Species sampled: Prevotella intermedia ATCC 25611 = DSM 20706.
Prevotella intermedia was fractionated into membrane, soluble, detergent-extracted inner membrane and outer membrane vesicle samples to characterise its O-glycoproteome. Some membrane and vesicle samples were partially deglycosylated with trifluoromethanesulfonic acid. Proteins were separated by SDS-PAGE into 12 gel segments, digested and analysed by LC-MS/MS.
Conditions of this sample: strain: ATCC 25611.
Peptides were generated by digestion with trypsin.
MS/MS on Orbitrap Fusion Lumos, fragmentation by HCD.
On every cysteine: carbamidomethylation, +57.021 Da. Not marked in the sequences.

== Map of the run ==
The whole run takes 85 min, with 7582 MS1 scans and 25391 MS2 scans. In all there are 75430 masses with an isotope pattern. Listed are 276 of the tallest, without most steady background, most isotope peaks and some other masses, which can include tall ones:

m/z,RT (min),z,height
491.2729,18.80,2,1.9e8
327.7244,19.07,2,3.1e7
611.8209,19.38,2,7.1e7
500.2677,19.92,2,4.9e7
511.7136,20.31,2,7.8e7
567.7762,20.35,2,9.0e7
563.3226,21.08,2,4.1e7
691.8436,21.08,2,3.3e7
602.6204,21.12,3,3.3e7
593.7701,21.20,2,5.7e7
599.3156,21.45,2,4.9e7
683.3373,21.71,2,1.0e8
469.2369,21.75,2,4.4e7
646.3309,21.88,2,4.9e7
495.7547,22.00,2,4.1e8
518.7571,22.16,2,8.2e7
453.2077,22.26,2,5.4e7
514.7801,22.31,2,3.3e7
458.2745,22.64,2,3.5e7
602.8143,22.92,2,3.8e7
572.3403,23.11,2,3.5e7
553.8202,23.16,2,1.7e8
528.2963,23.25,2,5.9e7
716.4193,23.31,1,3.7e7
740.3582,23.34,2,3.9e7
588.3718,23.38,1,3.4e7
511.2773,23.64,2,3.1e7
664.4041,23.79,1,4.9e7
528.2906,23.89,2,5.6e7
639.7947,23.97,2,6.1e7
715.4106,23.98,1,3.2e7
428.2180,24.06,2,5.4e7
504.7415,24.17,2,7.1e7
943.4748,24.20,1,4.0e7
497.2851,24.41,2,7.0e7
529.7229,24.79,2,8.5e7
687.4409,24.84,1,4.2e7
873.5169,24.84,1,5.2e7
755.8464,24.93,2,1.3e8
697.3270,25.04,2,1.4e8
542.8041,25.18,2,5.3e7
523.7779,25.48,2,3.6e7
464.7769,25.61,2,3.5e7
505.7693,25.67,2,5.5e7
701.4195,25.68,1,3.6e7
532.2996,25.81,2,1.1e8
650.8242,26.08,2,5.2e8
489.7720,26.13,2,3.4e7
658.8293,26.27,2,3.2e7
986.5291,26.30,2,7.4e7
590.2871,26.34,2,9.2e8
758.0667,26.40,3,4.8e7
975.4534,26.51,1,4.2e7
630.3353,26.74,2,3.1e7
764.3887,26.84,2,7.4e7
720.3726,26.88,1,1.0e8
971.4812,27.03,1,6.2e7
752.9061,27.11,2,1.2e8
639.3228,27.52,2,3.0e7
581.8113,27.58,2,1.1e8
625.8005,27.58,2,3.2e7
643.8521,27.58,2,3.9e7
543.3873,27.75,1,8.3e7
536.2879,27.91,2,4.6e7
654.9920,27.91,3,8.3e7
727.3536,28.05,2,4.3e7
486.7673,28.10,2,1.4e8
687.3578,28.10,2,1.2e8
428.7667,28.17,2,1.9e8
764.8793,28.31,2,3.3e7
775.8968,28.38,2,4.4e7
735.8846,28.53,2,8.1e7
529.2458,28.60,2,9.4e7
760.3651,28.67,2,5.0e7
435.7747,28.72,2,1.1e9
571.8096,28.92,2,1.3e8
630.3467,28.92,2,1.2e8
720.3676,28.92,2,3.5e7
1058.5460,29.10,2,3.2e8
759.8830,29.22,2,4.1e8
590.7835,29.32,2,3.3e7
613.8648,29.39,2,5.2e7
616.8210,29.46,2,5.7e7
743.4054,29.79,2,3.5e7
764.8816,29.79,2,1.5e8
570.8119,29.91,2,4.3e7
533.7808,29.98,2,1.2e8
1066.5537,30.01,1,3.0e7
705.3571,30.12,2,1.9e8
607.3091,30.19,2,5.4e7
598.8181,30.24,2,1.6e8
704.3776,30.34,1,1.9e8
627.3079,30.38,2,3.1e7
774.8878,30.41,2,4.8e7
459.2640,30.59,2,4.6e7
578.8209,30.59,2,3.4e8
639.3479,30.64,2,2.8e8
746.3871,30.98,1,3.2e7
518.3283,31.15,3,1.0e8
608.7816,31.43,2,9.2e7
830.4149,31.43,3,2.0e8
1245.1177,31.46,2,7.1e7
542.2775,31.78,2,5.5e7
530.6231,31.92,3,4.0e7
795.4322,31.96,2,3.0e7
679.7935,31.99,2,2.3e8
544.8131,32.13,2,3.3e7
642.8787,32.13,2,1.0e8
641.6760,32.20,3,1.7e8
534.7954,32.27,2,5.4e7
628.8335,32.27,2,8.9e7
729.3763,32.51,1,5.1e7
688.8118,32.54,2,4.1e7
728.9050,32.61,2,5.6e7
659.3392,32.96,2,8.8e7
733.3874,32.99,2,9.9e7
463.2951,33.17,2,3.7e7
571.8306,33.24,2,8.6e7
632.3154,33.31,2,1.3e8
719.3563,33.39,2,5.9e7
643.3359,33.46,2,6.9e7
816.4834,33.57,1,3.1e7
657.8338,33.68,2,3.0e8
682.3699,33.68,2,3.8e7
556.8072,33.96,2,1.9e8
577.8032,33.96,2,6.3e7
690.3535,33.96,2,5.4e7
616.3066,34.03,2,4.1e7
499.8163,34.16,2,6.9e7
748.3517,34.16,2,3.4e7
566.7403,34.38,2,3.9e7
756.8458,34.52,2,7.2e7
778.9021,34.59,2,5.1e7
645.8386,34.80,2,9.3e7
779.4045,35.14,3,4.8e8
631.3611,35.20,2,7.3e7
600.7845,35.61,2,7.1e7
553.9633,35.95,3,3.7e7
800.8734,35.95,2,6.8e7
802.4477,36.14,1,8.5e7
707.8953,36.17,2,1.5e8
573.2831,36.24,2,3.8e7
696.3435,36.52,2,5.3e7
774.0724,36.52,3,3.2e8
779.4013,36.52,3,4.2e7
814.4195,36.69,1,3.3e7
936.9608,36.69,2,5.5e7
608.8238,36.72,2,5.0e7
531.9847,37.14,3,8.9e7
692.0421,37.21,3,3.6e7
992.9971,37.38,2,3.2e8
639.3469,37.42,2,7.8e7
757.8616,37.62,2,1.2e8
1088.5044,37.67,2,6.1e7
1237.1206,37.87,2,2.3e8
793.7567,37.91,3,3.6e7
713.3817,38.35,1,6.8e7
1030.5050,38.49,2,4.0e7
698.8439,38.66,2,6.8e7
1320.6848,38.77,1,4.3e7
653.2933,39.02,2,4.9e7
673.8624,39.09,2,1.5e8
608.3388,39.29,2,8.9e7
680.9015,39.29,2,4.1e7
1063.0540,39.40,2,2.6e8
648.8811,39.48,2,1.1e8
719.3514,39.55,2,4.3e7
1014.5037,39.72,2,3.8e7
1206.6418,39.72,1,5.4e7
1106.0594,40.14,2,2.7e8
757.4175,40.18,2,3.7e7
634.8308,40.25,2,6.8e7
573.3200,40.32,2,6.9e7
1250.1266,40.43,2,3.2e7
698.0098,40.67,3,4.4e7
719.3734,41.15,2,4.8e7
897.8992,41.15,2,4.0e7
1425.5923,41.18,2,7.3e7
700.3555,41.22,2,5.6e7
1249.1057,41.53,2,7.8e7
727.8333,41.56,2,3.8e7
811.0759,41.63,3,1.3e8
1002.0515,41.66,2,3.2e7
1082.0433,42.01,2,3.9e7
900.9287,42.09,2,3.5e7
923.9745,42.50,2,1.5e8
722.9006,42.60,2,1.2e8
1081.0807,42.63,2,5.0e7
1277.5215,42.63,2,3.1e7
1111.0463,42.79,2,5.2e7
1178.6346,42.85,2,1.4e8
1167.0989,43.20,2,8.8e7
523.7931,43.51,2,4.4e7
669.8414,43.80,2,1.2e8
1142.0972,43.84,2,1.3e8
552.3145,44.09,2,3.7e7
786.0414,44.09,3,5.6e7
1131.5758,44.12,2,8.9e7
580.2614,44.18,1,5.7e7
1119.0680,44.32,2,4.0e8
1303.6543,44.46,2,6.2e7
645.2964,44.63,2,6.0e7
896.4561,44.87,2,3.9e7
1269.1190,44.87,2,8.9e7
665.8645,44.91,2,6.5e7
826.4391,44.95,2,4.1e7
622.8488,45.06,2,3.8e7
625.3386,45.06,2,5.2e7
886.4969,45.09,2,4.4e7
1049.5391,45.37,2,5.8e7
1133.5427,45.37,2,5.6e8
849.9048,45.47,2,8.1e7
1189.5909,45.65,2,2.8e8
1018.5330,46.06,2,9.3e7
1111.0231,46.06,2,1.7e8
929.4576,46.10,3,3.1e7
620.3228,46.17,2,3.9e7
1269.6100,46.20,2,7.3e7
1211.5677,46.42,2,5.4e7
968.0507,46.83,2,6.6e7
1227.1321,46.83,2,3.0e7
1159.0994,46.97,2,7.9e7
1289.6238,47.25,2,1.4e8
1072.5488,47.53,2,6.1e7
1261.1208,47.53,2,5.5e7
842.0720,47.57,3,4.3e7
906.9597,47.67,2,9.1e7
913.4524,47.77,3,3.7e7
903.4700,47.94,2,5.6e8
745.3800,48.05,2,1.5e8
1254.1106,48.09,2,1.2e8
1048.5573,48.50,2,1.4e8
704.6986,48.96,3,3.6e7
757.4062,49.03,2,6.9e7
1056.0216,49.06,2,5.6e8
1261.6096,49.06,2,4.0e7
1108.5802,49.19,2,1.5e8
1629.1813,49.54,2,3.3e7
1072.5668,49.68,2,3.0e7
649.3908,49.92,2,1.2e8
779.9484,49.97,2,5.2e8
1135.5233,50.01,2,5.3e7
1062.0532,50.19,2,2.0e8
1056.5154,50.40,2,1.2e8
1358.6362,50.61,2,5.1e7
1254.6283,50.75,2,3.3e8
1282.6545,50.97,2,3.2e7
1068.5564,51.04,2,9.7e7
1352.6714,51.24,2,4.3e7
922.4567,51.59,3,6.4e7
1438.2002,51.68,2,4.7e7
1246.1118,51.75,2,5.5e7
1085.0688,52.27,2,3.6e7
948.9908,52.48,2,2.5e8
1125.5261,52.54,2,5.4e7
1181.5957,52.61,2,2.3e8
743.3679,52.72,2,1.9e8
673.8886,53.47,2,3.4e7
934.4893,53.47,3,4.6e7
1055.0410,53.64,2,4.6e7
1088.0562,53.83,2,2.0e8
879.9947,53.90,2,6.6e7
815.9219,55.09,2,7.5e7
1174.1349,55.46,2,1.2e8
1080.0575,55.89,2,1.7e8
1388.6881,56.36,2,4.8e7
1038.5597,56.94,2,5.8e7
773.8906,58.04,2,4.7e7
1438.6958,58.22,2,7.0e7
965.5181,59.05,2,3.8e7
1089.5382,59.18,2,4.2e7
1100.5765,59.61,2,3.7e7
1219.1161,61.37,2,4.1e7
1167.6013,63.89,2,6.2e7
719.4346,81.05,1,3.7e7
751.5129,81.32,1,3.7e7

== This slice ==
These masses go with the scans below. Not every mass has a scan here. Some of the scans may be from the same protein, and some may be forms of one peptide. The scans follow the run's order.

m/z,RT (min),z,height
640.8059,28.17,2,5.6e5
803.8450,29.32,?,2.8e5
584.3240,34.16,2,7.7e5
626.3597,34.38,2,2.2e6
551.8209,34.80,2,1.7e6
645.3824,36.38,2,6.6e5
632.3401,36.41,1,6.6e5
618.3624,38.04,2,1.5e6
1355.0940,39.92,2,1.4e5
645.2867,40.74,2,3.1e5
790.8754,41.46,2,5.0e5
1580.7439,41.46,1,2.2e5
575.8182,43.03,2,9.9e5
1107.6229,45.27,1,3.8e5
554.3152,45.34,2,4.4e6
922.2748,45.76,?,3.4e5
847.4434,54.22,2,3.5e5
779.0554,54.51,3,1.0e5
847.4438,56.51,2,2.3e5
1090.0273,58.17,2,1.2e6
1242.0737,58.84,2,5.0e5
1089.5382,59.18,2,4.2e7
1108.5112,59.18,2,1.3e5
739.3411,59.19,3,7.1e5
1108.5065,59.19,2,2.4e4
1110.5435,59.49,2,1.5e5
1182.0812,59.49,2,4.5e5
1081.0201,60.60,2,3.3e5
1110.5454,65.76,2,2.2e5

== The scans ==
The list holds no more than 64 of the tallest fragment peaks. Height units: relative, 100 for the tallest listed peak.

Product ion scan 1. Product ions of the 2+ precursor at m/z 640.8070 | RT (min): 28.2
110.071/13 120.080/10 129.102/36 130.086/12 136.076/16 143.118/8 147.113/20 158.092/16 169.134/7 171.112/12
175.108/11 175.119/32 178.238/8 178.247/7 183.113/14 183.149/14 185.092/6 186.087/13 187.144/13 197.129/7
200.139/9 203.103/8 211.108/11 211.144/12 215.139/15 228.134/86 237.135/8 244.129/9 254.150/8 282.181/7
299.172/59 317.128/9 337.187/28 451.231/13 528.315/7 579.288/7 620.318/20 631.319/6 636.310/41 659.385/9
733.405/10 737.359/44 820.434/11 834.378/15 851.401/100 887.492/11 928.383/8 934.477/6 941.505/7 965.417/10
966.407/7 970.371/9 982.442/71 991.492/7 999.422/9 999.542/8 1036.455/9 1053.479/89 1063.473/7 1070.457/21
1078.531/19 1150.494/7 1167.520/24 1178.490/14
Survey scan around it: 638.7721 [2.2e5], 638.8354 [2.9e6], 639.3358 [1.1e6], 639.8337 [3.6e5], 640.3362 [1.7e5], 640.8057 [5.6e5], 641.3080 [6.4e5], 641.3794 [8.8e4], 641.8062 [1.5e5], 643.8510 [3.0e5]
Peaks accounted for:
y1 175.119
y3 451.231
y4 579.288
y5 636.310
y6 737.359
y7 851.401
y8 982.442
y9 1053.479
y10 1167.520
b2 228.134
b3 299.172
y1-17 158.092
y7-17 834.378
y8-17 965.417
y9-17 1036.455
y10-17 1150.494
b2-17 211.108
a2 200.139
internal NA 186.087
internal NAM 317.128
imm(F) 120.080
Likeliest peptide: INAMNTGQFER
Conf.: 99%
Other candidates: -
Source protein: Fe-S cluster assembly protein SufB (sufB, A0A0H5B2D0)

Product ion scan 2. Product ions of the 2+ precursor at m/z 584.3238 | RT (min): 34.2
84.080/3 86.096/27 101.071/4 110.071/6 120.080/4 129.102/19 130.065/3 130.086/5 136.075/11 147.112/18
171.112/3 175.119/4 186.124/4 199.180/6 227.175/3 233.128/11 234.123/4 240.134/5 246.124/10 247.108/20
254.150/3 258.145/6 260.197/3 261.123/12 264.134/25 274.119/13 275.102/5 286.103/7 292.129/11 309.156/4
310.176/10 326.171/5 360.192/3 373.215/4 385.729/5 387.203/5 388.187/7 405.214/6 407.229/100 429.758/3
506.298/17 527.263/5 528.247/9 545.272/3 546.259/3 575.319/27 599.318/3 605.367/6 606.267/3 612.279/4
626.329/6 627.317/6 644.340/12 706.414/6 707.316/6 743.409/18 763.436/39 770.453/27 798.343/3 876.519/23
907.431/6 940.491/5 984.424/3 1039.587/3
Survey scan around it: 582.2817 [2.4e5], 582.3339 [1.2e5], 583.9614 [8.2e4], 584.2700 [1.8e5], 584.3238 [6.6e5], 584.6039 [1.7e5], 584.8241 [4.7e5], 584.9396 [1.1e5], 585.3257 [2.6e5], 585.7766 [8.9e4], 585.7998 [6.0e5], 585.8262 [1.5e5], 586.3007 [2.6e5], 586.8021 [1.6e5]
Peaks accounted for:
y1 147.112
y2 310.176
y3 407.229
y4 506.298
y5 605.367
y6 706.414
y7 763.436
y8 876.519
y9 1039.587
b2 292.129
b3 405.214
y1-18 129.102
y1-17 130.086
y7-18^2 373.215
y8-18^2 429.758
b2-18 274.119
b2-17 275.102
b3-18 387.203
b3-17 388.187
b5-18 545.272
b5-17 546.259
b6-18 644.340
b7-18 743.409
a1 101.071
a2 264.134
p-18^2 575.319
internal LG 171.112
internal PY-28 233.128
internal GTV-18 240.134
internal GTV 258.145
internal PY 261.123
internal VPY 360.192
imm(K-17) 84.080
imm(L/I) 86.096
imm(Y) 136.075
Likeliest peptide: QYLGTVVPYK
Conf.: 99%
Other candidates: -
Source protein: Fe-S cluster assembly protein SufB (sufB, A0A0H5B2D0)

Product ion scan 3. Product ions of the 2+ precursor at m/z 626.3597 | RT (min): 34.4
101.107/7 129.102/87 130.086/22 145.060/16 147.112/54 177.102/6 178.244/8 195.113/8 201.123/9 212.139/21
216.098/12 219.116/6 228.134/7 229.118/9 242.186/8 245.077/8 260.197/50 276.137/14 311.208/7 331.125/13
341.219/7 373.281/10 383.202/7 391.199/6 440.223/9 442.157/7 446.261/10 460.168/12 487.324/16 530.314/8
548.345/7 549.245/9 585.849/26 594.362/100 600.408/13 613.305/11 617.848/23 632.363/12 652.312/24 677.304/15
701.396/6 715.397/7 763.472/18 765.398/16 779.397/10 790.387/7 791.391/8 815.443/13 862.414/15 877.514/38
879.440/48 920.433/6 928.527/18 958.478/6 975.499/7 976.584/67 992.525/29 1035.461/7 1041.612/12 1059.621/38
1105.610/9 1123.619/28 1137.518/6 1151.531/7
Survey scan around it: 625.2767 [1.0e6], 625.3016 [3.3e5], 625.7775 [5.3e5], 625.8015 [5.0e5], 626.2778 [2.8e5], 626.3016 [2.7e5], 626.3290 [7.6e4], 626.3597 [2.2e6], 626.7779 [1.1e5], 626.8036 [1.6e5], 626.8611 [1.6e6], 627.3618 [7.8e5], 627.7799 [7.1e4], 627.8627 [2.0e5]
Peaks accounted for:
y1 147.112
y2 260.197
y3 373.281
y4 487.324
y5 600.408
y6 763.472
y7 877.514
y8 976.584
y9 1123.619
b2 276.137
b5 652.312
b6 765.398
b6^2 383.202
b7 879.440
b7^2 440.223
b8 992.525
b9 1105.610
y1-18 129.102
y1-17 130.086
y2-18 242.186
y9-64 1059.621
b2-64 212.139
b3-64 311.208
b6-64 701.396
b7-64 815.443
b7-17 862.414
b8-64 928.527
b8-17 975.499
b9-64 1041.612
a1 101.107
p-64^2 594.362
p-17^2 617.848
internal LN 228.134
internal LNL 341.219
internal NYL 391.199
Likeliest peptide: KM[+15.9949]VNYLNLLK
Conf.: 99%
Other candidates: -
Source protein: WG repeat-containing protein (CLI71_10025, A0A1P8JKW7)
Further peaks fit a co-eluting peptide: LDNEM[+15.9949]SVADLK (2+), giving b2 229.118, y4 446.261, y6 632.363, y7 779.397, y10 1137.518

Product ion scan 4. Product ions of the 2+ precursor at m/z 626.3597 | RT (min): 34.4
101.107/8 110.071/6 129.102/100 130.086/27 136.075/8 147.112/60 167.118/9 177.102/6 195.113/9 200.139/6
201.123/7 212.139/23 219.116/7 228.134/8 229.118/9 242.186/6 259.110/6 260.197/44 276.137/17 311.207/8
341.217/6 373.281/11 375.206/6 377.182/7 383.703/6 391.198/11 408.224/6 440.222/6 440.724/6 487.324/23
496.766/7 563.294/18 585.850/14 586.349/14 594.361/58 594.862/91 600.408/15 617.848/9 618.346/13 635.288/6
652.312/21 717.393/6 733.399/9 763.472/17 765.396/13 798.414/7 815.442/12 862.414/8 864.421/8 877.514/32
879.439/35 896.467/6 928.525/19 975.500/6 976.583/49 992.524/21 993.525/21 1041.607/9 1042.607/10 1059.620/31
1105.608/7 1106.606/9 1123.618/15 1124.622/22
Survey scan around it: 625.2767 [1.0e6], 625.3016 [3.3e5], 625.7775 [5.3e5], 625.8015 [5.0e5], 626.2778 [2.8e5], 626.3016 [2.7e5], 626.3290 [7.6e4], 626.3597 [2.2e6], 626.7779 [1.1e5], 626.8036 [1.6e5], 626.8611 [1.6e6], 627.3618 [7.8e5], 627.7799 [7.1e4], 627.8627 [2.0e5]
The same precursor as scan 3 and at about the same time. Recurring here: scan 3's y2, y3, y4, y5, y6, y7, y8 and y9.
Peaks accounted for:
y1 147.112
y2 260.197
y3 373.281
y4 487.324
y5 600.408
y6 763.472
y7 877.514
y8 976.583
y9 1123.618
b2 276.137
b3 375.206
b5 652.312
b6 765.396
b7 879.439
b7^2 440.222
b8 992.524
b8^2 496.766
b9 1105.608
y1-18 129.102
y1-17 130.086
y2-18 242.186
y9-64 1059.620
b2-64 212.139
b2-17 259.110
b3-64 311.207
b5-17 635.288
b7-64 815.442
b7-17 862.414
b8-64 928.525
b8-17 975.500
b9-64 1041.607
a1 101.107
p-64^2 594.361
p-17^2 617.848
internal LN-28 200.139
internal LN 228.134
internal LNL 341.217
internal VNY 377.182
internal NYL 391.198
imm(Y) 136.075
b7^2 iso1 440.724
p-17^2 iso1 618.346
b8 iso1 993.525
b9-64 iso1 1042.607
b9 iso1 1106.606
Likeliest peptide: KM[+15.9949]VNYLNLLK
Conf.: 99%
Other candidates: -
Source protein: WG repeat-containing protein (CLI71_10025, A0A1P8JKW7)

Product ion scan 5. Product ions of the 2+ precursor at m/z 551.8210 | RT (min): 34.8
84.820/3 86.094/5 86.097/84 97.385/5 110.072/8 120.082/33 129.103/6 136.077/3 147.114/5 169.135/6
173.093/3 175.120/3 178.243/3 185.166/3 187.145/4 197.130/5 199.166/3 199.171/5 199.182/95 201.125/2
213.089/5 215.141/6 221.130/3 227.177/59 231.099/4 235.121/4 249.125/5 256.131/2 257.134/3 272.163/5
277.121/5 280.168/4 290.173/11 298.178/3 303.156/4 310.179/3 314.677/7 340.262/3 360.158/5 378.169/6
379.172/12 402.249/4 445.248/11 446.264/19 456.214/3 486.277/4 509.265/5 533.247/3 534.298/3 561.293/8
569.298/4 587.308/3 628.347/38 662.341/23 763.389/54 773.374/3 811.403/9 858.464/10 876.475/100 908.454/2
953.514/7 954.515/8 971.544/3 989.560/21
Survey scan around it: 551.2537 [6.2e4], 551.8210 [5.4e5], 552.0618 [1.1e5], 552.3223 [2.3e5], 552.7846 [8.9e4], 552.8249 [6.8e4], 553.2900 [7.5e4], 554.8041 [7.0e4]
Peaks accounted for:
y1 147.114
y4 446.264
y5 561.293
y6 662.341
y7 763.389
y8 876.475
y9 989.560
b2 227.177
b3 340.262
y1-18 129.103
y8-18 858.464
y9-18 971.544
y9-18^2 486.277
a2 199.182
internal LT-28 187.145
internal LT-18 197.130
internal LT 215.141
imm(L/I) 86.097
Likeliest peptide: ILLTTDGIEK
Conf.: 99%
Other candidates: -
Source protein: a variant or close relative of WG repeat-containing protein (CLI71_10025, A0A1P8JKW7)

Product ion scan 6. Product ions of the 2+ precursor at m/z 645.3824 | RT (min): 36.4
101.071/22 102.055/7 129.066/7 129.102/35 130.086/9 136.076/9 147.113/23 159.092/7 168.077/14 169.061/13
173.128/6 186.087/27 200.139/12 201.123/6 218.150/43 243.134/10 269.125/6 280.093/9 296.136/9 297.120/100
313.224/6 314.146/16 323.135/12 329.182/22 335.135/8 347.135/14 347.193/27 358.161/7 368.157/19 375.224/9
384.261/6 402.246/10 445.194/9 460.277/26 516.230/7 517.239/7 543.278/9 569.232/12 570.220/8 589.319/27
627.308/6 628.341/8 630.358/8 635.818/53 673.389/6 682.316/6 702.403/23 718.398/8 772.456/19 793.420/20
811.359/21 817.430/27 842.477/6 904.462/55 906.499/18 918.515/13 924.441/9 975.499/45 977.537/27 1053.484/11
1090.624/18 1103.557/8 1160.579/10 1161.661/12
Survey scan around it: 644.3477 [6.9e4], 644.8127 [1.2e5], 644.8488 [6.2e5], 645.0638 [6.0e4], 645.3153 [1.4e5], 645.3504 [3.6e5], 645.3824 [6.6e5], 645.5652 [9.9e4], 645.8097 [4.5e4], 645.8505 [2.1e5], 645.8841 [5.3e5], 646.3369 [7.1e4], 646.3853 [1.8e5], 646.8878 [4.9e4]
Peaks accounted for:
y3 402.246
y5 630.358
y6 793.420
y7 906.499
y8 977.537
y9 1090.624
y10 1161.661
b2 200.139
b3 313.224
b4 384.261
imm(Y) 136.076
Likeliest peptide: KAIALYLDLNR
Conf.: 90%
Other candidates: -
Source protein: WG repeat-containing protein (CLI71_10025, A0A1P8JKW7)

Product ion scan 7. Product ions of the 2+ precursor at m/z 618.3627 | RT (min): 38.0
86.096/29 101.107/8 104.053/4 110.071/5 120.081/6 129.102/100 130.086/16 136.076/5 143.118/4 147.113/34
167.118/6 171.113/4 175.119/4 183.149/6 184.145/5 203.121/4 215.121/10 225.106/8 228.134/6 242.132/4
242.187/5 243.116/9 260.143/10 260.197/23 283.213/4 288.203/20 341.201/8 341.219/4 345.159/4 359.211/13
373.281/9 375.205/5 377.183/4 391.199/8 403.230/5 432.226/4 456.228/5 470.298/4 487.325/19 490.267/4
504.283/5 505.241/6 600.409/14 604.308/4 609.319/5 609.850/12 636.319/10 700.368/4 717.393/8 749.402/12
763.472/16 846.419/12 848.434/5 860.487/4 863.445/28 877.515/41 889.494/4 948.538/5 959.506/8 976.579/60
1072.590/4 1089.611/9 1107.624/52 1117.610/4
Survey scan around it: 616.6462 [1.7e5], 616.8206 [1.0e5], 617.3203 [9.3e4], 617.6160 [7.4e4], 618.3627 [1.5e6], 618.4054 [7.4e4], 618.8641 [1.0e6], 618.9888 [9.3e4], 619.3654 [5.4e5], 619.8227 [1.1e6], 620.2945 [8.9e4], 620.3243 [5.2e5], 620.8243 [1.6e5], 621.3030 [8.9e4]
Compared with scan 3, this peptide measures about 15.99 Da lighter. Recurring here: scan 3's y1, y2, y3, y4, y5, y6, y7 and y8. Moved by the same mass, divided by the ion's charge: that scan's b2 to 260.143, b5 to 636.319, b6 to 749.402, b6^2 to 375.205, b7 to 863.445.
Peaks accounted for:
y1 147.113
y2 260.197
y3 373.281
y4 487.325
y5 600.409
y6 763.472
y7 877.515
y8 976.579
y9 1107.624
b2 260.143
b3 359.211
b5 636.319
b6 749.402
b6^2 375.205
b7 863.445
b7^2 432.226
b9 1089.611
y1-18 129.102
y1-17 130.086
y2-18 242.187
y4-17 470.298
y7-17 860.487
b2-18 242.132
b2-17 243.116
b3-18 341.201
b4-17 456.228
b7-17 846.419
b8-17 959.506
b9-17 1072.590
a1 101.107
p-17^2 609.850
internal LN 228.134
internal LNL 341.219
internal MVN 345.159
internal VNY 377.183
internal NYL 391.199
internal VNYL 490.267
internal YLNL 504.283
internal NYLN 505.241
imm(L/I) 86.096
imm(M) 104.053
imm(Y) 136.076
Likeliest peptide: KMVNYLNLLK
Conf.: 99%
Other candidates: -
Source protein: WG repeat-containing protein (CLI71_10025, A0A1P8JKW7)

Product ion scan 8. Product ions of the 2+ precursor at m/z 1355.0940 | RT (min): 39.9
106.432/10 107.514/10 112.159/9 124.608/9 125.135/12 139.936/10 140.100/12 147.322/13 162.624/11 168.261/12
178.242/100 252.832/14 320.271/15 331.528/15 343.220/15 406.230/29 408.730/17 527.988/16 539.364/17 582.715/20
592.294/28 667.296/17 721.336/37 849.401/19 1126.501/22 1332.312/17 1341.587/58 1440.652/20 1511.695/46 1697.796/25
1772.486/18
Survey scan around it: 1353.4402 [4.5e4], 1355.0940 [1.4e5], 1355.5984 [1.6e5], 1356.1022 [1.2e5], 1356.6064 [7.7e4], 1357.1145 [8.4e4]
Peaks accounted for:
y4 406.230
y6 592.294
y7 721.336
y8 849.401
y10 1126.501
y12 1341.587
y13 1440.652
y14 1511.695
y16 1697.796
Likeliest peptide: GDNSQAEFYSVAVTNNYQEADTGTK
Conf.: 90%
Other candidates: -
Source protein: Fe-S cluster assembly protein SufB (sufB, A0A0H5B2D0)

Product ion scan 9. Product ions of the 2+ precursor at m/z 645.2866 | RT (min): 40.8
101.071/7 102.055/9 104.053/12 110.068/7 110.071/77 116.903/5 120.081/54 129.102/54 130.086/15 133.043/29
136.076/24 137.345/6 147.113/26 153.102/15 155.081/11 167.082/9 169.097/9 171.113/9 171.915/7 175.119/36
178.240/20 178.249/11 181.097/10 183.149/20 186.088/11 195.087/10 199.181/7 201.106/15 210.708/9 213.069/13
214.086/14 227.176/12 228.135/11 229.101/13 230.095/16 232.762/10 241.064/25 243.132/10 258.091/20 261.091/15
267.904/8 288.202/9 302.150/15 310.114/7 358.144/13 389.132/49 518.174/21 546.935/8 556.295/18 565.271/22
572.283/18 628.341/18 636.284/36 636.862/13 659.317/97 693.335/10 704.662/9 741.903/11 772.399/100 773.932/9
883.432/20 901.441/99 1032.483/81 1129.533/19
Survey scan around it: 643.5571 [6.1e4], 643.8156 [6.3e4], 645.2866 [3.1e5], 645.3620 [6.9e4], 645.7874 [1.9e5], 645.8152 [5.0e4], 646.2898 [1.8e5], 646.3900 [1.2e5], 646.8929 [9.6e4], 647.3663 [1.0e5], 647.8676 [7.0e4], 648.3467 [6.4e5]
Peaks accounted for:
y1 175.119
y4 572.283
y5 659.317
y6 772.399
y7 901.441
y8 1032.483
y9 1129.533
y9^2 565.271
b2 258.091
b3 389.132
b4 518.174
y7-18 883.432
a1 133.043
a2 230.095
p-18^2 636.284
internal PM-28 201.106
internal PM 229.101
internal EL 243.132
internal ME 261.091
internal PME 358.144
imm(E) 102.055
imm(M) 104.053
imm(F) 120.081
imm(Y) 136.076
Likeliest peptide: CPMELSSYFR
Conf.: 99%
Other candidates: -
Source protein: Fe-S cluster assembly protein SufB (sufB, A0A0H5B2D0)

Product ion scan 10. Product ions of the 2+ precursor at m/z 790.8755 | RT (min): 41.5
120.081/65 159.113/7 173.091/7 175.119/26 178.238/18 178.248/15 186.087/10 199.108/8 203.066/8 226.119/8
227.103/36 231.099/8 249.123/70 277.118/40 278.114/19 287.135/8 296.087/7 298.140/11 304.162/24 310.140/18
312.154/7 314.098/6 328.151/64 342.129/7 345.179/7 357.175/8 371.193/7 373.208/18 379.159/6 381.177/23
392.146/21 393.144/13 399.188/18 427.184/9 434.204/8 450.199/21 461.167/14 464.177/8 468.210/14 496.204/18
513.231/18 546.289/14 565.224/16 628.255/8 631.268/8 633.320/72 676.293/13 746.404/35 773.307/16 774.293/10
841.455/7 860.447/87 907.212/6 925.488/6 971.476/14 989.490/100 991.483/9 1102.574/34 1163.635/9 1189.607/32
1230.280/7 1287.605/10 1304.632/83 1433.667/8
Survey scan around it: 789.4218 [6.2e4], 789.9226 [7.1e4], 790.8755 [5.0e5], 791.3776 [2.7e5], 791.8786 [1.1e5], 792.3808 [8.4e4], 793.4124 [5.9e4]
Peaks accounted for:
y1 175.119
y2 304.162
y4 546.289
y5 633.320
y6 746.404
y7 860.447
y8 989.490
y9 1102.574
y10 1189.607
y11 1304.632
y12 1433.667
b2 277.118
b3 392.146
y2-17 287.135
y8-18 971.476
y11-17 1287.605
b4-18 461.167
a2 249.123
internal DS 203.066
internal LEN 357.175
imm(F) 120.081
Likeliest peptide: FEDSLENLSLEER
Conf.: 99%
Other candidates: -
Source protein: WG repeat-containing protein (CLI71_10025, A0A1P8JKW7)

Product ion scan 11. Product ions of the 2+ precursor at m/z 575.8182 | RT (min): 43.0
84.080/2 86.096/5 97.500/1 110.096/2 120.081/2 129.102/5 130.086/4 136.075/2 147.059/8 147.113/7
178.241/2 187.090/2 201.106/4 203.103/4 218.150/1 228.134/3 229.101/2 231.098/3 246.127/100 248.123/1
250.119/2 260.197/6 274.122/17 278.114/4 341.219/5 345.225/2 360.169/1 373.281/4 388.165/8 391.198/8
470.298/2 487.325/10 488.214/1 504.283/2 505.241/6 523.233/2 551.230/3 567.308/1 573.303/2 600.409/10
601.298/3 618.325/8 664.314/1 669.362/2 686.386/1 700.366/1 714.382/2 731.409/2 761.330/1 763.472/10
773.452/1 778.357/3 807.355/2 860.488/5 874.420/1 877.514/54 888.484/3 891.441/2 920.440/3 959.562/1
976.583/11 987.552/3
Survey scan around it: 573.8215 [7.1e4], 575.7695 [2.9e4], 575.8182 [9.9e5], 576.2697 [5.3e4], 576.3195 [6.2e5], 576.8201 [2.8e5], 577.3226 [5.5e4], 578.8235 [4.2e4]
Compared with scan 7, the neutral mass is about 85.09 Da lighter. Shared peaks include scan 7's y1, y2, y3, y4, y5, y6, y7 and y8. Shifted by that mass: that scan's b3 to 274.122 (b2 here), b5 to 551.230 (b4 here), b6 to 664.314 (b5 here), b7 to 778.357 (b6 here).
Peaks accounted for:
y1 147.113
y2 260.197
y3 373.281
y4 487.325
y5 600.409
y6 763.472
y7 877.514
y8 976.583
b2 274.122
b3 388.165
b4 551.230
b5 664.314
b6 778.357
b7 891.441
y1-18 129.102
y1-17 130.086
y4-17 470.298
y7-17 860.488
y8-17 959.562
b6-17 761.330
b7-17 874.420
a1 147.059
a2 246.127
a3 360.169
a4 523.233
p-17^2 567.308
internal LN 228.134
internal NY-28 250.119
internal NY 278.114
internal LNL 341.219
internal NYL 391.198
internal YLNL 504.283
internal NYLN 505.241
imm(K-17) 84.080
imm(L/I) 86.096
imm(Y) 136.075
Likeliest peptide: [+43.0058]-MVNYLNLLK
Conf.: 75%
Other candidates: -
Source protein: WG repeat-containing protein (CLI71_10025, A0A1P8JKW7), if the peptide is right

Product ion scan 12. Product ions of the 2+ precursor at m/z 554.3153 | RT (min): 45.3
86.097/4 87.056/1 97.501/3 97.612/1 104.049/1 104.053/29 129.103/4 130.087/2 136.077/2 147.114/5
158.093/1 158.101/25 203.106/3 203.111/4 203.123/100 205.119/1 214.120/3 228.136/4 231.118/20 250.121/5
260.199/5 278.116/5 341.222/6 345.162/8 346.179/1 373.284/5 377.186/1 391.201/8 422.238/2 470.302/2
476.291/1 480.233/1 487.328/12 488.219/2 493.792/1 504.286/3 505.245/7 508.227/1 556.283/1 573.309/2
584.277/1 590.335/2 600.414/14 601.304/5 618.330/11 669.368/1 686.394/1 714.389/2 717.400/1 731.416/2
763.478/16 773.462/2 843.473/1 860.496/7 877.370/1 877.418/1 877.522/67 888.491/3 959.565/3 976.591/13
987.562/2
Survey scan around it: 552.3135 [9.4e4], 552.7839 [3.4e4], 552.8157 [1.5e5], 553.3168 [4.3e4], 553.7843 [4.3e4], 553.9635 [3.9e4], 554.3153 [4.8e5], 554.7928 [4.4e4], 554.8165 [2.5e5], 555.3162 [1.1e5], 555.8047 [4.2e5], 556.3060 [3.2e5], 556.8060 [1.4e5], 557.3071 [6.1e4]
Against scan 7, this peptide measures about 128.09 Da lighter. The peaks in common include that scan's y1, y2, y3, y4, y5, y6, y7 and y8. Moved by the same mass: scan 7's b3 to 231.118 (b2 here), b5 to 508.227 (b4 here).
Peaks accounted for:
y1 147.114
y2 260.199
y3 373.284
y4 487.328
y5 600.414
y6 763.478
y7 877.522
y8 976.591
b2 231.118
b3 345.162
b4 508.227
y1-18 129.103
y1-17 130.087
y4-17 470.302
y7-17 860.496
y8-17 959.565
a2 203.123
a4 480.233
internal VN 214.120
internal LN 228.136
internal NY-28 250.121
internal NY 278.116
internal LNL 341.222
internal VNY 377.186
internal NYL 391.201
internal YLNL 504.286
internal NYLN 505.245
imm(L/I) 86.097
imm(N) 87.056
imm(M) 104.053
imm(Y) 136.077
Likeliest peptide: MVNYLNLLK
Conf.: 99%
Other candidates: -
Source protein: WG repeat-containing protein (CLI71_10025, A0A1P8JKW7)

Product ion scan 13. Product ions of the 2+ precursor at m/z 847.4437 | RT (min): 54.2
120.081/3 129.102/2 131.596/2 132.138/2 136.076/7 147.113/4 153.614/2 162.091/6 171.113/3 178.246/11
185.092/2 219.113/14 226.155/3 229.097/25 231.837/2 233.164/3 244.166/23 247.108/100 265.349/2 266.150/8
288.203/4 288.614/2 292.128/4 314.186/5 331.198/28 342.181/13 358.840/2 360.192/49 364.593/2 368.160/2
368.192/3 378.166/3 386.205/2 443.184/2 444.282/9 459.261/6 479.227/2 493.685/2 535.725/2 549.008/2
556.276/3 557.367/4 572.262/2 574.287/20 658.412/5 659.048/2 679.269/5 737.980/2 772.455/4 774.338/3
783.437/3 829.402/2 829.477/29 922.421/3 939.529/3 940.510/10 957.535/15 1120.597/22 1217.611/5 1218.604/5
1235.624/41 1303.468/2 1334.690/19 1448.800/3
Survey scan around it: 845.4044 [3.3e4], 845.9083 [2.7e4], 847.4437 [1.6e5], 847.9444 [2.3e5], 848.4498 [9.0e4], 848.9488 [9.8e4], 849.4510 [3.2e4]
Peaks accounted for:
y1 147.113
y2 244.166
y3 331.198
y4 444.282
y5 557.367
y6 658.412
y7 772.455
y8 829.477
y9 957.535
y10 1120.597
y11 1235.624
y12 1334.690
b2 247.108
b3 360.192
b4 459.261
b5 574.287
y1-18 129.102
y2-18 226.155
y9-18 939.529
y9-17 940.510
y11-18 1217.611
y11-17 1218.604
b2-18 229.097
b3-18 342.181
b5-18 556.276
a1 162.091
a2 219.113
internal GI 171.113
internal SP 185.092
internal YQ 292.128
internal VDY 378.166
internal GNTI 386.205
imm(F) 120.081
imm(Y) 136.076
Likeliest peptide: [+42.0106]-FGIVDYQGNTILSPK
Conf.: 80%
Other candidates: -
Source protein: WG repeat-containing protein (CLI71_10025, A0A1P8JKW7), if the peptide is right

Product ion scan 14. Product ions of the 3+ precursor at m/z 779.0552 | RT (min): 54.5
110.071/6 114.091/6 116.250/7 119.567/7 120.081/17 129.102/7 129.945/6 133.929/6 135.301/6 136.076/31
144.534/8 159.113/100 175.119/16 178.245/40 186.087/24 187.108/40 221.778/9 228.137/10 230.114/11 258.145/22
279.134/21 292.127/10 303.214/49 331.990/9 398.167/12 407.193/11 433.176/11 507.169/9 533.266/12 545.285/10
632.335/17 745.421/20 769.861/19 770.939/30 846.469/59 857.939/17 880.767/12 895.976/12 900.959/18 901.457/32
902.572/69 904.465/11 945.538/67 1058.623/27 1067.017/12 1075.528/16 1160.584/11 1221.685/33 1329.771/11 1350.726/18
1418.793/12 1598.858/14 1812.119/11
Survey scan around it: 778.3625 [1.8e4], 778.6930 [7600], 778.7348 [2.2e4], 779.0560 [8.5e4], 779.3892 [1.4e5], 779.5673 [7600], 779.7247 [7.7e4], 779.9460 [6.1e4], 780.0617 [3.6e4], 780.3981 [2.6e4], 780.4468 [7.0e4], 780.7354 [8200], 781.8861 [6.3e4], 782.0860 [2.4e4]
Peaks accounted for:
y1 175.119
y2 303.214
y4 533.266
y5 632.335
y6 745.421
y7 846.469
y8 945.538
y9 1058.623
y10 1221.685
y11 1350.726
y15^2 900.959
b2 187.108
b3 258.145
a2 159.113
internal AN 186.087
imm(F) 120.081
imm(Y) 136.076
y15^2 iso1 901.457
Likeliest peptide: SVANYSDTFEYLVTLVN[+0.9840]DKR
Conf.: 95%
Other candidates: -
Source protein: WG repeat-containing protein (CLI71_10025, A0A1P8JKW7)

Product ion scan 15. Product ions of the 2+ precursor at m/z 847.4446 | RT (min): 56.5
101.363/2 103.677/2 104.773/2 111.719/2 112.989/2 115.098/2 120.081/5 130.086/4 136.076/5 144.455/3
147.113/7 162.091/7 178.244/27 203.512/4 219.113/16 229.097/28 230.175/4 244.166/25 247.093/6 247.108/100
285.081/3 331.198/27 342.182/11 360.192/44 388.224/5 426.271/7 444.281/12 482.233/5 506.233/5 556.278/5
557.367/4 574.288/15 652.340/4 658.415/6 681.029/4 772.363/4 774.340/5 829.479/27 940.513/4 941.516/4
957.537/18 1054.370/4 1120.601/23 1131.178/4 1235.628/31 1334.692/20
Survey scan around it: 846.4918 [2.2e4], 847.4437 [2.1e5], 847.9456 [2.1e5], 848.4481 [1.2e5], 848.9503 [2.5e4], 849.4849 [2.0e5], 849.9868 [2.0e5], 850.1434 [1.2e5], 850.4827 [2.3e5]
Peaks accounted for:
y1 147.113
y2 244.166
y3 331.198
y4 444.281
y5 557.367
y6 658.415
y8 829.479
y9 957.537
y10 1120.601
y11 1235.628
y12 1334.692
b2 247.108
b3 360.192
b5 574.288
y1-17 130.086
y4-18 426.271
y9-17 940.513
b2-18 229.097
b3-18 342.182
b5-18 556.278
a1 162.091
a2 219.113
imm(F) 120.081
imm(Y) 136.076
y9-17 iso1 941.516
Likeliest peptide: [+42.0106]-FGIVDYQGNTILSPK
Conf.: 80%
Other candidates: -
Source protein: WG repeat-containing protein (CLI71_10025, A0A1P8JKW7), if the peptide is right

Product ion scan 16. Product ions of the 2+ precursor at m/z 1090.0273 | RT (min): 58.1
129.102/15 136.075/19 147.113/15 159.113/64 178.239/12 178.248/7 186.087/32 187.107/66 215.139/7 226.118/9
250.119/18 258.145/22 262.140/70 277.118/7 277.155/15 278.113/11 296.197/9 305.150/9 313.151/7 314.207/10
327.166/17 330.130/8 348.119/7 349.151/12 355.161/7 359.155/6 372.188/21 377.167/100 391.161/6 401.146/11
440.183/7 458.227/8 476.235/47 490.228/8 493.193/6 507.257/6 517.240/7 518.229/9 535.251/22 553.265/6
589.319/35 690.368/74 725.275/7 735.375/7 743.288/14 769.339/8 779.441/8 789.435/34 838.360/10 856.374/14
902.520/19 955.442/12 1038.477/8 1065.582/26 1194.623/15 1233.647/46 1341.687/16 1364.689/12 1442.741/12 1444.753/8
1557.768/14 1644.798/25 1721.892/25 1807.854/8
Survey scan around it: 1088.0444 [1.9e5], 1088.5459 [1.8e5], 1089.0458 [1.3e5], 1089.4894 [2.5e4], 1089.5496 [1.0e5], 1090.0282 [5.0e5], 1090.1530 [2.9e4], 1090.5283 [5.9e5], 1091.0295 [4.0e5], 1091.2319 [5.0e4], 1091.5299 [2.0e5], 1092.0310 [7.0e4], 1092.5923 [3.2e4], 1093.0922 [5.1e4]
Against scan 14, this peptide measures about 156.10 Da lighter. Shared peaks include that scan's b2 and b3. Moved by the same mass: scan 14's y2 to 147.113 (y1 here), y4 to 377.167 (y3 here), y5 to 476.235 (y4 here), y6 to 589.319 (y5 here), y7 to 690.368 (y6 here).
Peaks accounted for:
y1 147.113
y2 262.140
y3 377.167
y4 476.235
y5 589.319
y6 690.368
y7 789.435
y8 902.520
y9 1065.582
y10 1194.623
y11 1341.687
y12 1442.741
y13 1557.768
y14 1644.798
y15 1807.854
b2 187.107
b3 258.145
b4 372.188
b5 535.251
b8 838.360
y1-18 129.102
y3-18 359.155
y4-18 458.227
b4-17 355.161
b5-18 517.240
b5-17 518.229
a2 159.113
a5 507.257
internal AN 186.087
internal TL 215.139
internal NY-28 250.119
internal FE 277.118
internal YL 277.155
internal NY 278.113
internal LVT-18 296.197
internal LVT 314.207
internal VN[+0.9840]D 330.130
internal ANY 349.151
internal FEY 440.183
internal DTFE 493.193
internal FEYL 553.265
imm(Y) 136.075
Likeliest peptide: SVANYSDTFEYLVTLVN[+0.9840]DK
Conf.: 99%
Other candidates: -
Source protein: WG repeat-containing protein (CLI71_10025, A0A1P8JKW7)

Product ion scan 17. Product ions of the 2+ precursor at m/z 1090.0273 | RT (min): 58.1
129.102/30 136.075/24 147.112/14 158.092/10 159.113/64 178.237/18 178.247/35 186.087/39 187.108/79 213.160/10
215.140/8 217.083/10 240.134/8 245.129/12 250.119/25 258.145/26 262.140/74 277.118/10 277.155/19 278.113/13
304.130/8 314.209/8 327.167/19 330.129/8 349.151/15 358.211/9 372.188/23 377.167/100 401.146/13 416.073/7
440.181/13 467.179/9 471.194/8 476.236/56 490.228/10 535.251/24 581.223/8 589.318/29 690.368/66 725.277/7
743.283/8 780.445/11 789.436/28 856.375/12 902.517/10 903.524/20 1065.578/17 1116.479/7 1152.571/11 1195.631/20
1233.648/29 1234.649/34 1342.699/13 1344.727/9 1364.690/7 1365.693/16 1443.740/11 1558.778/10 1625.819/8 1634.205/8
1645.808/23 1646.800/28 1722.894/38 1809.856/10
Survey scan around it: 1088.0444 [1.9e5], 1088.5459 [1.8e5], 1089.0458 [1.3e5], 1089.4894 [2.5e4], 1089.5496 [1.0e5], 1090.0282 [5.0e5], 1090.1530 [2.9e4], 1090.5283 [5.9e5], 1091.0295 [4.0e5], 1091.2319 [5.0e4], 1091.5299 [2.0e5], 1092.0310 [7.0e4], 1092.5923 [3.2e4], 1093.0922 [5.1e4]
Same precursor as scan 16 and at about the same time. Recurring here: that scan's y2, y3, y4, y5, y6, y7, y8 and y9.
Peaks accounted for:
y1 147.112
y2 262.140
y3 377.167
y4 476.236
y5 589.318
y6 690.368
y7 789.436
y8 902.517
y9 1065.578
b2 187.108
b3 258.145
b4 372.188
b5 535.251
y1-18 129.102
b3-18 240.134
a2 159.113
internal AN-28 158.092
internal AN 186.087
internal LV 213.160
internal TL 215.140
internal DT 217.083
internal NY-28 250.119
internal FE 277.118
internal YL 277.155
internal NY 278.113
internal LVT 314.209
internal VN[+0.9840]D 330.129
internal ANY 349.151
internal FEY 440.181
internal YSDT 467.179
imm(Y) 136.075
Likeliest peptide: SVANYSDTFEYLVTLVN[+0.9840]DK
Conf.: 99%
Other candidates: -
Source protein: WG repeat-containing protein (CLI71_10025, A0A1P8JKW7)

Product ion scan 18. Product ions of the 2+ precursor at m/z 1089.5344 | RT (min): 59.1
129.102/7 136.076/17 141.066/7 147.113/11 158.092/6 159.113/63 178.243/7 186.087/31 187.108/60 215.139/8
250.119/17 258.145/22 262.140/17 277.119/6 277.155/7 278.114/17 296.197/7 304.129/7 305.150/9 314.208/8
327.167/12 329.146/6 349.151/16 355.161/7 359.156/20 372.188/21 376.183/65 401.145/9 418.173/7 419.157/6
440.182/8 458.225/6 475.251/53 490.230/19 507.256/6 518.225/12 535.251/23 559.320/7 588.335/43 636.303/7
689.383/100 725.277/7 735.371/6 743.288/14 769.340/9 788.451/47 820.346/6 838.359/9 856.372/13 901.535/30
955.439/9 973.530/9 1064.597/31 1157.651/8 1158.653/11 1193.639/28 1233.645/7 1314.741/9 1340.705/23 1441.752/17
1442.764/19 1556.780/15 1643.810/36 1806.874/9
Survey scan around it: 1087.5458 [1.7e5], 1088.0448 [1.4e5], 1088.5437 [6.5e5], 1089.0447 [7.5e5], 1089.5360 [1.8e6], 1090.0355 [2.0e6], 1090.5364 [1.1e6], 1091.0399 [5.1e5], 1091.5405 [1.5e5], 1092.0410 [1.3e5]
Against scan 16, this peptide measures about 0.99 Da lighter. Shared peaks include that scan's b2, b3, b4, b5, b8, y1 and y2. Moved by the same mass: that scan's y3 to 376.183, y4 to 475.251, y5 to 588.335, y6 to 689.383, y7 to 788.451.
Peaks accounted for:
y1 147.113
y2 262.140
y3 376.183
y4 475.251
y5 588.335
y6 689.383
y7 788.451
y8 901.535
y9 1064.597
y10 1193.639
y11 1340.705
y12 1441.752
y13 1556.780
y14 1643.810
y15 1806.874
b2 187.108
b3 258.145
b4 372.188
b5 535.251
b8 838.359
y1-18 129.102
y3-17 359.156
y4-17 458.225
b4-17 355.161
b5-17 518.225
b8-18 820.346
a2 159.113
a5 507.256
internal AN-28 158.092
internal AN 186.087
internal TL 215.139
internal NY-28 250.119
internal FE 277.119
internal YL 277.155
internal NY 278.114
internal LVT-18 296.197
internal LVT 314.208
internal VND 329.146
internal ANY 349.151
internal FEY 440.182
imm(Y) 136.076
y12 iso1 1442.764
Likeliest peptide: SVANYSDTFEYLVTLVNDK
Conf.: 99%
Other candidates: -
Source protein: WG repeat-containing protein (CLI71_10025, A0A1P8JKW7)

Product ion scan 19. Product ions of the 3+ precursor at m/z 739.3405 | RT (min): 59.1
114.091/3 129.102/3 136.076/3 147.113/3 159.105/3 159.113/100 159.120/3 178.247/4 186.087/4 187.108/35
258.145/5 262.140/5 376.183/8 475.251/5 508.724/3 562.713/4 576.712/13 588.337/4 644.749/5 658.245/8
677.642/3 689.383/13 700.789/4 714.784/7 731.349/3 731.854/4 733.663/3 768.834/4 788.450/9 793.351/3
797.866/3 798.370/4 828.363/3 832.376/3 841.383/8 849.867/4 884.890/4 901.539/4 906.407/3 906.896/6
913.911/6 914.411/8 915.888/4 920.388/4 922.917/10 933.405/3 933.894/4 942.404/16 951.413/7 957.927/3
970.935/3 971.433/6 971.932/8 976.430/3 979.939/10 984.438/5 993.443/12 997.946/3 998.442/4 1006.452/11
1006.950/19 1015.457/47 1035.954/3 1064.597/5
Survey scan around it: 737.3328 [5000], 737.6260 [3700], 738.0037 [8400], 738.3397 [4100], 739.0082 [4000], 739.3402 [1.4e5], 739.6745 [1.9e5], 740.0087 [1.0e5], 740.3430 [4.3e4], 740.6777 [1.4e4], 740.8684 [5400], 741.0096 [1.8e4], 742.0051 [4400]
Compared with scan 18, this peptide measures about 37.95 Da heavier. Recurring here: scan 18's y2, y3, y4, y5, y6, y7, y8 and y9.
Peaks accounted for:
y1 147.113
y2 262.140
y3 376.183
y4 475.251
y5 588.337
y6 689.383
y7 788.450
y8 901.539
y9 1064.597
y13^2 797.866
y14^2 841.383
y15^2 922.917
y16^2 979.939
y17^2 1015.457
b2 187.108
b3 258.145
y1-18 129.102
y14-18^2 832.376
y15-18^2 913.911
y15-17^2 914.411
y16-18^2 970.935
y16-17^2 971.433
y17-18^2 1006.452
y17-17^2 1006.950
a2 159.113
p-17^3 733.663
internal AN 186.087
imm(Y) 136.076
y13^2 iso1 798.370
y16-17^2 iso1 971.932
Likeliest peptide: SVANYSDTFEYLVTLVNDK plus a calcium ion in place of two protons (+37.947 Da), site not determined
Conf.: 90%
Other candidates: -
Source protein: WG repeat-containing protein (CLI71_10025, A0A1P8JKW7)

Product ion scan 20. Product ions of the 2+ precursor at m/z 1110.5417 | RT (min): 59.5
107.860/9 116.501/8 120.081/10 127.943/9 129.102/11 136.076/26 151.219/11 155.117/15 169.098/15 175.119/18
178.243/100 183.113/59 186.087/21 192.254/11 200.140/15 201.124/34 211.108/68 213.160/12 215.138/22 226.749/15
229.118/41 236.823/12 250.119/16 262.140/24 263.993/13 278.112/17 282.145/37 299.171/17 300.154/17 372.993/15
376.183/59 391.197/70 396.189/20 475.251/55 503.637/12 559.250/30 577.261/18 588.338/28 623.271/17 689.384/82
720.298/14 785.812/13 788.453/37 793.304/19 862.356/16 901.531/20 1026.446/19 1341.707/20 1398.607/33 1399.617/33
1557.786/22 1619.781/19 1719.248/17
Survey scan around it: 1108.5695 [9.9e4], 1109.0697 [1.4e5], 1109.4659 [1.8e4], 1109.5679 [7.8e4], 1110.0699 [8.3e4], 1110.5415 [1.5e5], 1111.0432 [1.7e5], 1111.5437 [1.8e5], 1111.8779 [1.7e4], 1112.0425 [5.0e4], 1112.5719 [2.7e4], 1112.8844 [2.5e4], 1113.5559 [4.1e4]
Against scan 18, the neutral mass is about 42.01 Da heavier. Recurring here: scan 18's y2, y3, y4, y5, y6, y7 and y8. Shifted by that mass: that scan's b2 to 229.118, b3 to 300.154, b5 to 577.261.
Peaks accounted for:
y2 262.140
y3 376.183
y4 475.251
y5 588.338
y6 689.384
y7 788.453
y8 901.531
b2 229.118
b3 300.154
b5 577.261
y1-18 129.102
b2-18 211.108
b3-18 282.145
b4-18 396.189
b5-18 559.250
b8-18 862.356
a2 201.124
internal AN 186.087
internal LV 213.160
internal TL 215.138
internal NY-28 250.119
internal NY 278.112
imm(F) 120.081
imm(Y) 136.076
Likeliest peptide: [+42.0106]-SVANYSDTFEYLVTLVNDK
Conf.: 85%
Other candidates: -
Source protein: WG repeat-containing protein (CLI71_10025, A0A1P8JKW7)

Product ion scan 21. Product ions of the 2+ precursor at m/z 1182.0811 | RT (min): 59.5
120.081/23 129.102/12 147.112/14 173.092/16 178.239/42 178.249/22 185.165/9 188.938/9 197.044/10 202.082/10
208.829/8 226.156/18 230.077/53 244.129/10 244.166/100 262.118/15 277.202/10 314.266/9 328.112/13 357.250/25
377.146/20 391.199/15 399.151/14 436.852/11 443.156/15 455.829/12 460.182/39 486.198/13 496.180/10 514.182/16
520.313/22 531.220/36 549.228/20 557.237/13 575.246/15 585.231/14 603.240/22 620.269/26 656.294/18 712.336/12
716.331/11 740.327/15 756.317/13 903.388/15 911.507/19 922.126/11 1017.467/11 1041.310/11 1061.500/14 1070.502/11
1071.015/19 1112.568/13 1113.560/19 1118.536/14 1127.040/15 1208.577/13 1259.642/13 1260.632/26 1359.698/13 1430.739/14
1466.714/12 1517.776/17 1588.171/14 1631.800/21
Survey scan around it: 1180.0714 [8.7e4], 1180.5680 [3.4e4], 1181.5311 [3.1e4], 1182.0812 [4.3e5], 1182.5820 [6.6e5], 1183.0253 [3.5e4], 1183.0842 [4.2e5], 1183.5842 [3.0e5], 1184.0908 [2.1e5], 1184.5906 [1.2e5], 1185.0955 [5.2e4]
Peaks accounted for:
y1 147.112
y2 244.166
y3 357.250
y4 520.313
y10 1112.568
y11 1259.642
b2 230.077
b3 377.146
b5 549.228
b6 620.269
y1-18 129.102
y2-18 226.156
b4-18 460.182
b5-18 531.220
b6-17 603.240
b7-17 716.331
a2 202.082
internal TAA 244.129
internal FTAA 391.199
imm(F) 120.081
Likeliest peptide: DNFTAALNSAVFSDGSFVYIPK
Conf.: 90%
Other candidates: -
Source protein: Fe-S cluster assembly protein SufB (sufB, A0A0H5B2D0)

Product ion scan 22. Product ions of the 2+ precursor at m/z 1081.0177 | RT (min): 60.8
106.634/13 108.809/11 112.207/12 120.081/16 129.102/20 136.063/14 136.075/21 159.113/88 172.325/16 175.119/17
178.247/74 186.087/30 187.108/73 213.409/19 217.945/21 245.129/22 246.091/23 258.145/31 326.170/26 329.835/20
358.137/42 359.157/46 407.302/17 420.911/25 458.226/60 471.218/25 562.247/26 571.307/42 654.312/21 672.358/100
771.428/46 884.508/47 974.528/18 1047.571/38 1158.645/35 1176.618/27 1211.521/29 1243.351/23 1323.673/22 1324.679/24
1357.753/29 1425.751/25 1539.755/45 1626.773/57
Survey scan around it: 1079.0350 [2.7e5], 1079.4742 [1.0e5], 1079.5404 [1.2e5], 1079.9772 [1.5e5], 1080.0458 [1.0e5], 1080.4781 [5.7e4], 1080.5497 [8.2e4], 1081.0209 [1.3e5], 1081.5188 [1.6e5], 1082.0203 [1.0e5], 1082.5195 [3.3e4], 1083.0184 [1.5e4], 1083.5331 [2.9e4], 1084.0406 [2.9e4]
Relative to scan 18, this peptide measures about 17.03 Da lighter. The peaks in common include that scan's b2 and b3. Shifted by that mass: that scan's y3 to 359.157, y4 to 458.226, y5 to 571.307, y6 to 672.358, y7 to 771.428.
Peaks accounted for:
y3 359.157
y4 458.226
y5 571.307
y6 672.358
y7 771.428
y8 884.508
y9 1047.571
y10 1176.618
y11 1323.673
y13 1539.755
y14 1626.773
b2 187.108
b3 258.145
y1-18 129.102
a2 159.113
internal AN 186.087
imm(F) 120.081
imm(Y) 136.075
y11 iso1 1324.679
Likeliest peptide: SVANYSDTFEYLVTLVN[-17.0265]DK
Conf.: 75%
Other candidates: -
Source protein: WG repeat-containing protein (CLI71_10025, A0A1P8JKW7), if the peptide is right

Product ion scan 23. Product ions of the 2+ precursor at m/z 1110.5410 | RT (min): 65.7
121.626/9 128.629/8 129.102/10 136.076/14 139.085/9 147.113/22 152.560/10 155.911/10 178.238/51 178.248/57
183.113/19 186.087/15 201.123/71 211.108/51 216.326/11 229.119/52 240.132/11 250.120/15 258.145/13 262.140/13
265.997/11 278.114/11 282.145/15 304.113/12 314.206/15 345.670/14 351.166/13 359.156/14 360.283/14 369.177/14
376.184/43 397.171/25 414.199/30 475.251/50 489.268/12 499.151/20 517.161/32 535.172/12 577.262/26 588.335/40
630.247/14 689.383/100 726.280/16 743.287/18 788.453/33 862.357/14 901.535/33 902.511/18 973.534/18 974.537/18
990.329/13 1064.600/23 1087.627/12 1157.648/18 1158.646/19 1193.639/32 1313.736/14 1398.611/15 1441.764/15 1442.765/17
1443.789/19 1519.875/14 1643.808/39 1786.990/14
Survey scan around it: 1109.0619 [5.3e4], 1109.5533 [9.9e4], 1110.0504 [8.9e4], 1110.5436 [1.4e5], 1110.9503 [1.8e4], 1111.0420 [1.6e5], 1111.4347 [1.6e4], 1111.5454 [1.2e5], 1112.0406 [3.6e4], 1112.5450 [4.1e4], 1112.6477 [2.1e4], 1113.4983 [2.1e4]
The same precursor as scan 20, but 6 min later. The peaks in common include that scan's b5, y2, y3, y4, y5, y6, y7 and y8.
Peaks accounted for:
y1 147.113
y2 262.140
y3 376.184
y4 475.251
y5 588.335
y6 689.383
y7 788.453
y8 901.535
y9 1064.600
y10 1193.639
y12 1441.764
y14 1643.808
b2 229.119
b4 414.199
b5 577.262
y1-18 129.102
y3-17 359.156
b2-18 211.108
b3-18 282.145
b4-17 397.171
b8-18 862.357
a2 201.123
internal AN 186.087
internal NY-28 250.120
internal NY 278.114
internal SDT 304.113
internal LVT 314.206
imm(Y) 136.076
y12 iso1 1442.765
Likeliest peptide: [+42.0106]-SVANYSDTFEYLVTLVNDK
Conf.: 80%
Other candidates: -
Source protein: WG repeat-containing protein (CLI71_10025, A0A1P8JKW7), if the peptide is right

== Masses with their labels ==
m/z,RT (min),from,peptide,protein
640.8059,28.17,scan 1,INAMNTGQFER,sufB
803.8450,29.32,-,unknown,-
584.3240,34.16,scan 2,QYLGTVVPYK,sufB
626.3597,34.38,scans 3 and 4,KM[+15.9949]VNYLNLLK,WG repeat-containing protein (A0A1P8JKW7)
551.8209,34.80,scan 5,ILLTTDGIEK,a variant or close relative of WG repeat-containing protein (A0A1P8JKW7)
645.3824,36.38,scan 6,KAIALYLDLNR,WG repeat-containing protein (A0A1P8JKW7)
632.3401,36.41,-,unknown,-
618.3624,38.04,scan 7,KMVNYLNLLK,WG repeat-containing protein (A0A1P8JKW7)
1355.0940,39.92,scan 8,GDNSQAEFYSVAVTNNYQEADTGTK,sufB
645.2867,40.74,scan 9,CPMELSSYFR,sufB
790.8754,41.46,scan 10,FEDSLENLSLEER,WG repeat-containing protein (A0A1P8JKW7)
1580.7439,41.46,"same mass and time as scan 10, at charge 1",FEDSLENLSLEER,WG repeat-containing protein (A0A1P8JKW7)
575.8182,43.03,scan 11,[+43.0058]-MVNYLNLLK (uncertain),"WG repeat-containing protein (A0A1P8JKW7), if the peptide is right"
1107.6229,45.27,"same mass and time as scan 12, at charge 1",MVNYLNLLK,WG repeat-containing protein (A0A1P8JKW7)
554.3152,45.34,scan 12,MVNYLNLLK,WG repeat-containing protein (A0A1P8JKW7)
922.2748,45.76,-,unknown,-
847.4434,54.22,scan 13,[+42.0106]-FGIVDYQGNTILSPK (uncertain),"WG repeat-containing protein (A0A1P8JKW7), if the peptide is right"
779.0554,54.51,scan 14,SVANYSDTFEYLVTLVN[+0.9840]DKR,WG repeat-containing protein (A0A1P8JKW7)
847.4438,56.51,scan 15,[+42.0106]-FGIVDYQGNTILSPK (uncertain),"WG repeat-containing protein (A0A1P8JKW7), if the peptide is right"
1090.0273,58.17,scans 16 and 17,SVANYSDTFEYLVTLVN[+0.9840]DK,WG repeat-containing protein (A0A1P8JKW7)
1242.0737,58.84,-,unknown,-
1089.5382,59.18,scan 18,SVANYSDTFEYLVTLVNDK,WG repeat-containing protein (A0A1P8JKW7)
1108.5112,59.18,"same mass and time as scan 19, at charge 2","SVANYSDTFEYLVTLVNDK, carrying a calcium ion in place of two protons (+37.947 Da) at an undetermined site",WG repeat-containing protein (A0A1P8JKW7)
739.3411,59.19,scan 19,"SVANYSDTFEYLVTLVNDK, carrying a calcium ion in place of two protons (+37.947 Da) at an undetermined site",WG repeat-containing protein (A0A1P8JKW7)
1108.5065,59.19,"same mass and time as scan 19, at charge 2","SVANYSDTFEYLVTLVNDK and a calcium ion in place of two protons (+37.947 Da), position not fixed by the fragments",WG repeat-containing protein (A0A1P8JKW7)
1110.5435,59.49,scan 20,[+42.0106]-SVANYSDTFEYLVTLVNDK,WG repeat-containing protein (A0A1P8JKW7)
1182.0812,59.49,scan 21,DNFTAALNSAVFSDGSFVYIPK,sufB
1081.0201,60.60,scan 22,SVANYSDTFEYLVTLVN[-17.0265]DK (uncertain),"WG repeat-containing protein (A0A1P8JKW7), if the peptide is right"
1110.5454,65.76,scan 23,[+42.0106]-SVANYSDTFEYLVTLVNDK (uncertain),"WG repeat-containing protein (A0A1P8JKW7), if the peptide is right"

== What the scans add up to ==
- Scans 1, 2, 8, 9 and 21: 5 peptides of Fe-S cluster assembly protein SufB (sufB, A0A0H5B2D0). These scans cover residues 167-198, 202-222 and 322-346 of its 481 residues.
- Scans 3, 4, 5, 6, 7, 10, 12, 14, 16, 17, 18, 19 and 20: 7 peptides of WG repeat-containing protein (CLI71_10025, A0A1P8JKW7) or of its close relatives. Scans 11, 13, 15, 22 and 23 may belong here too.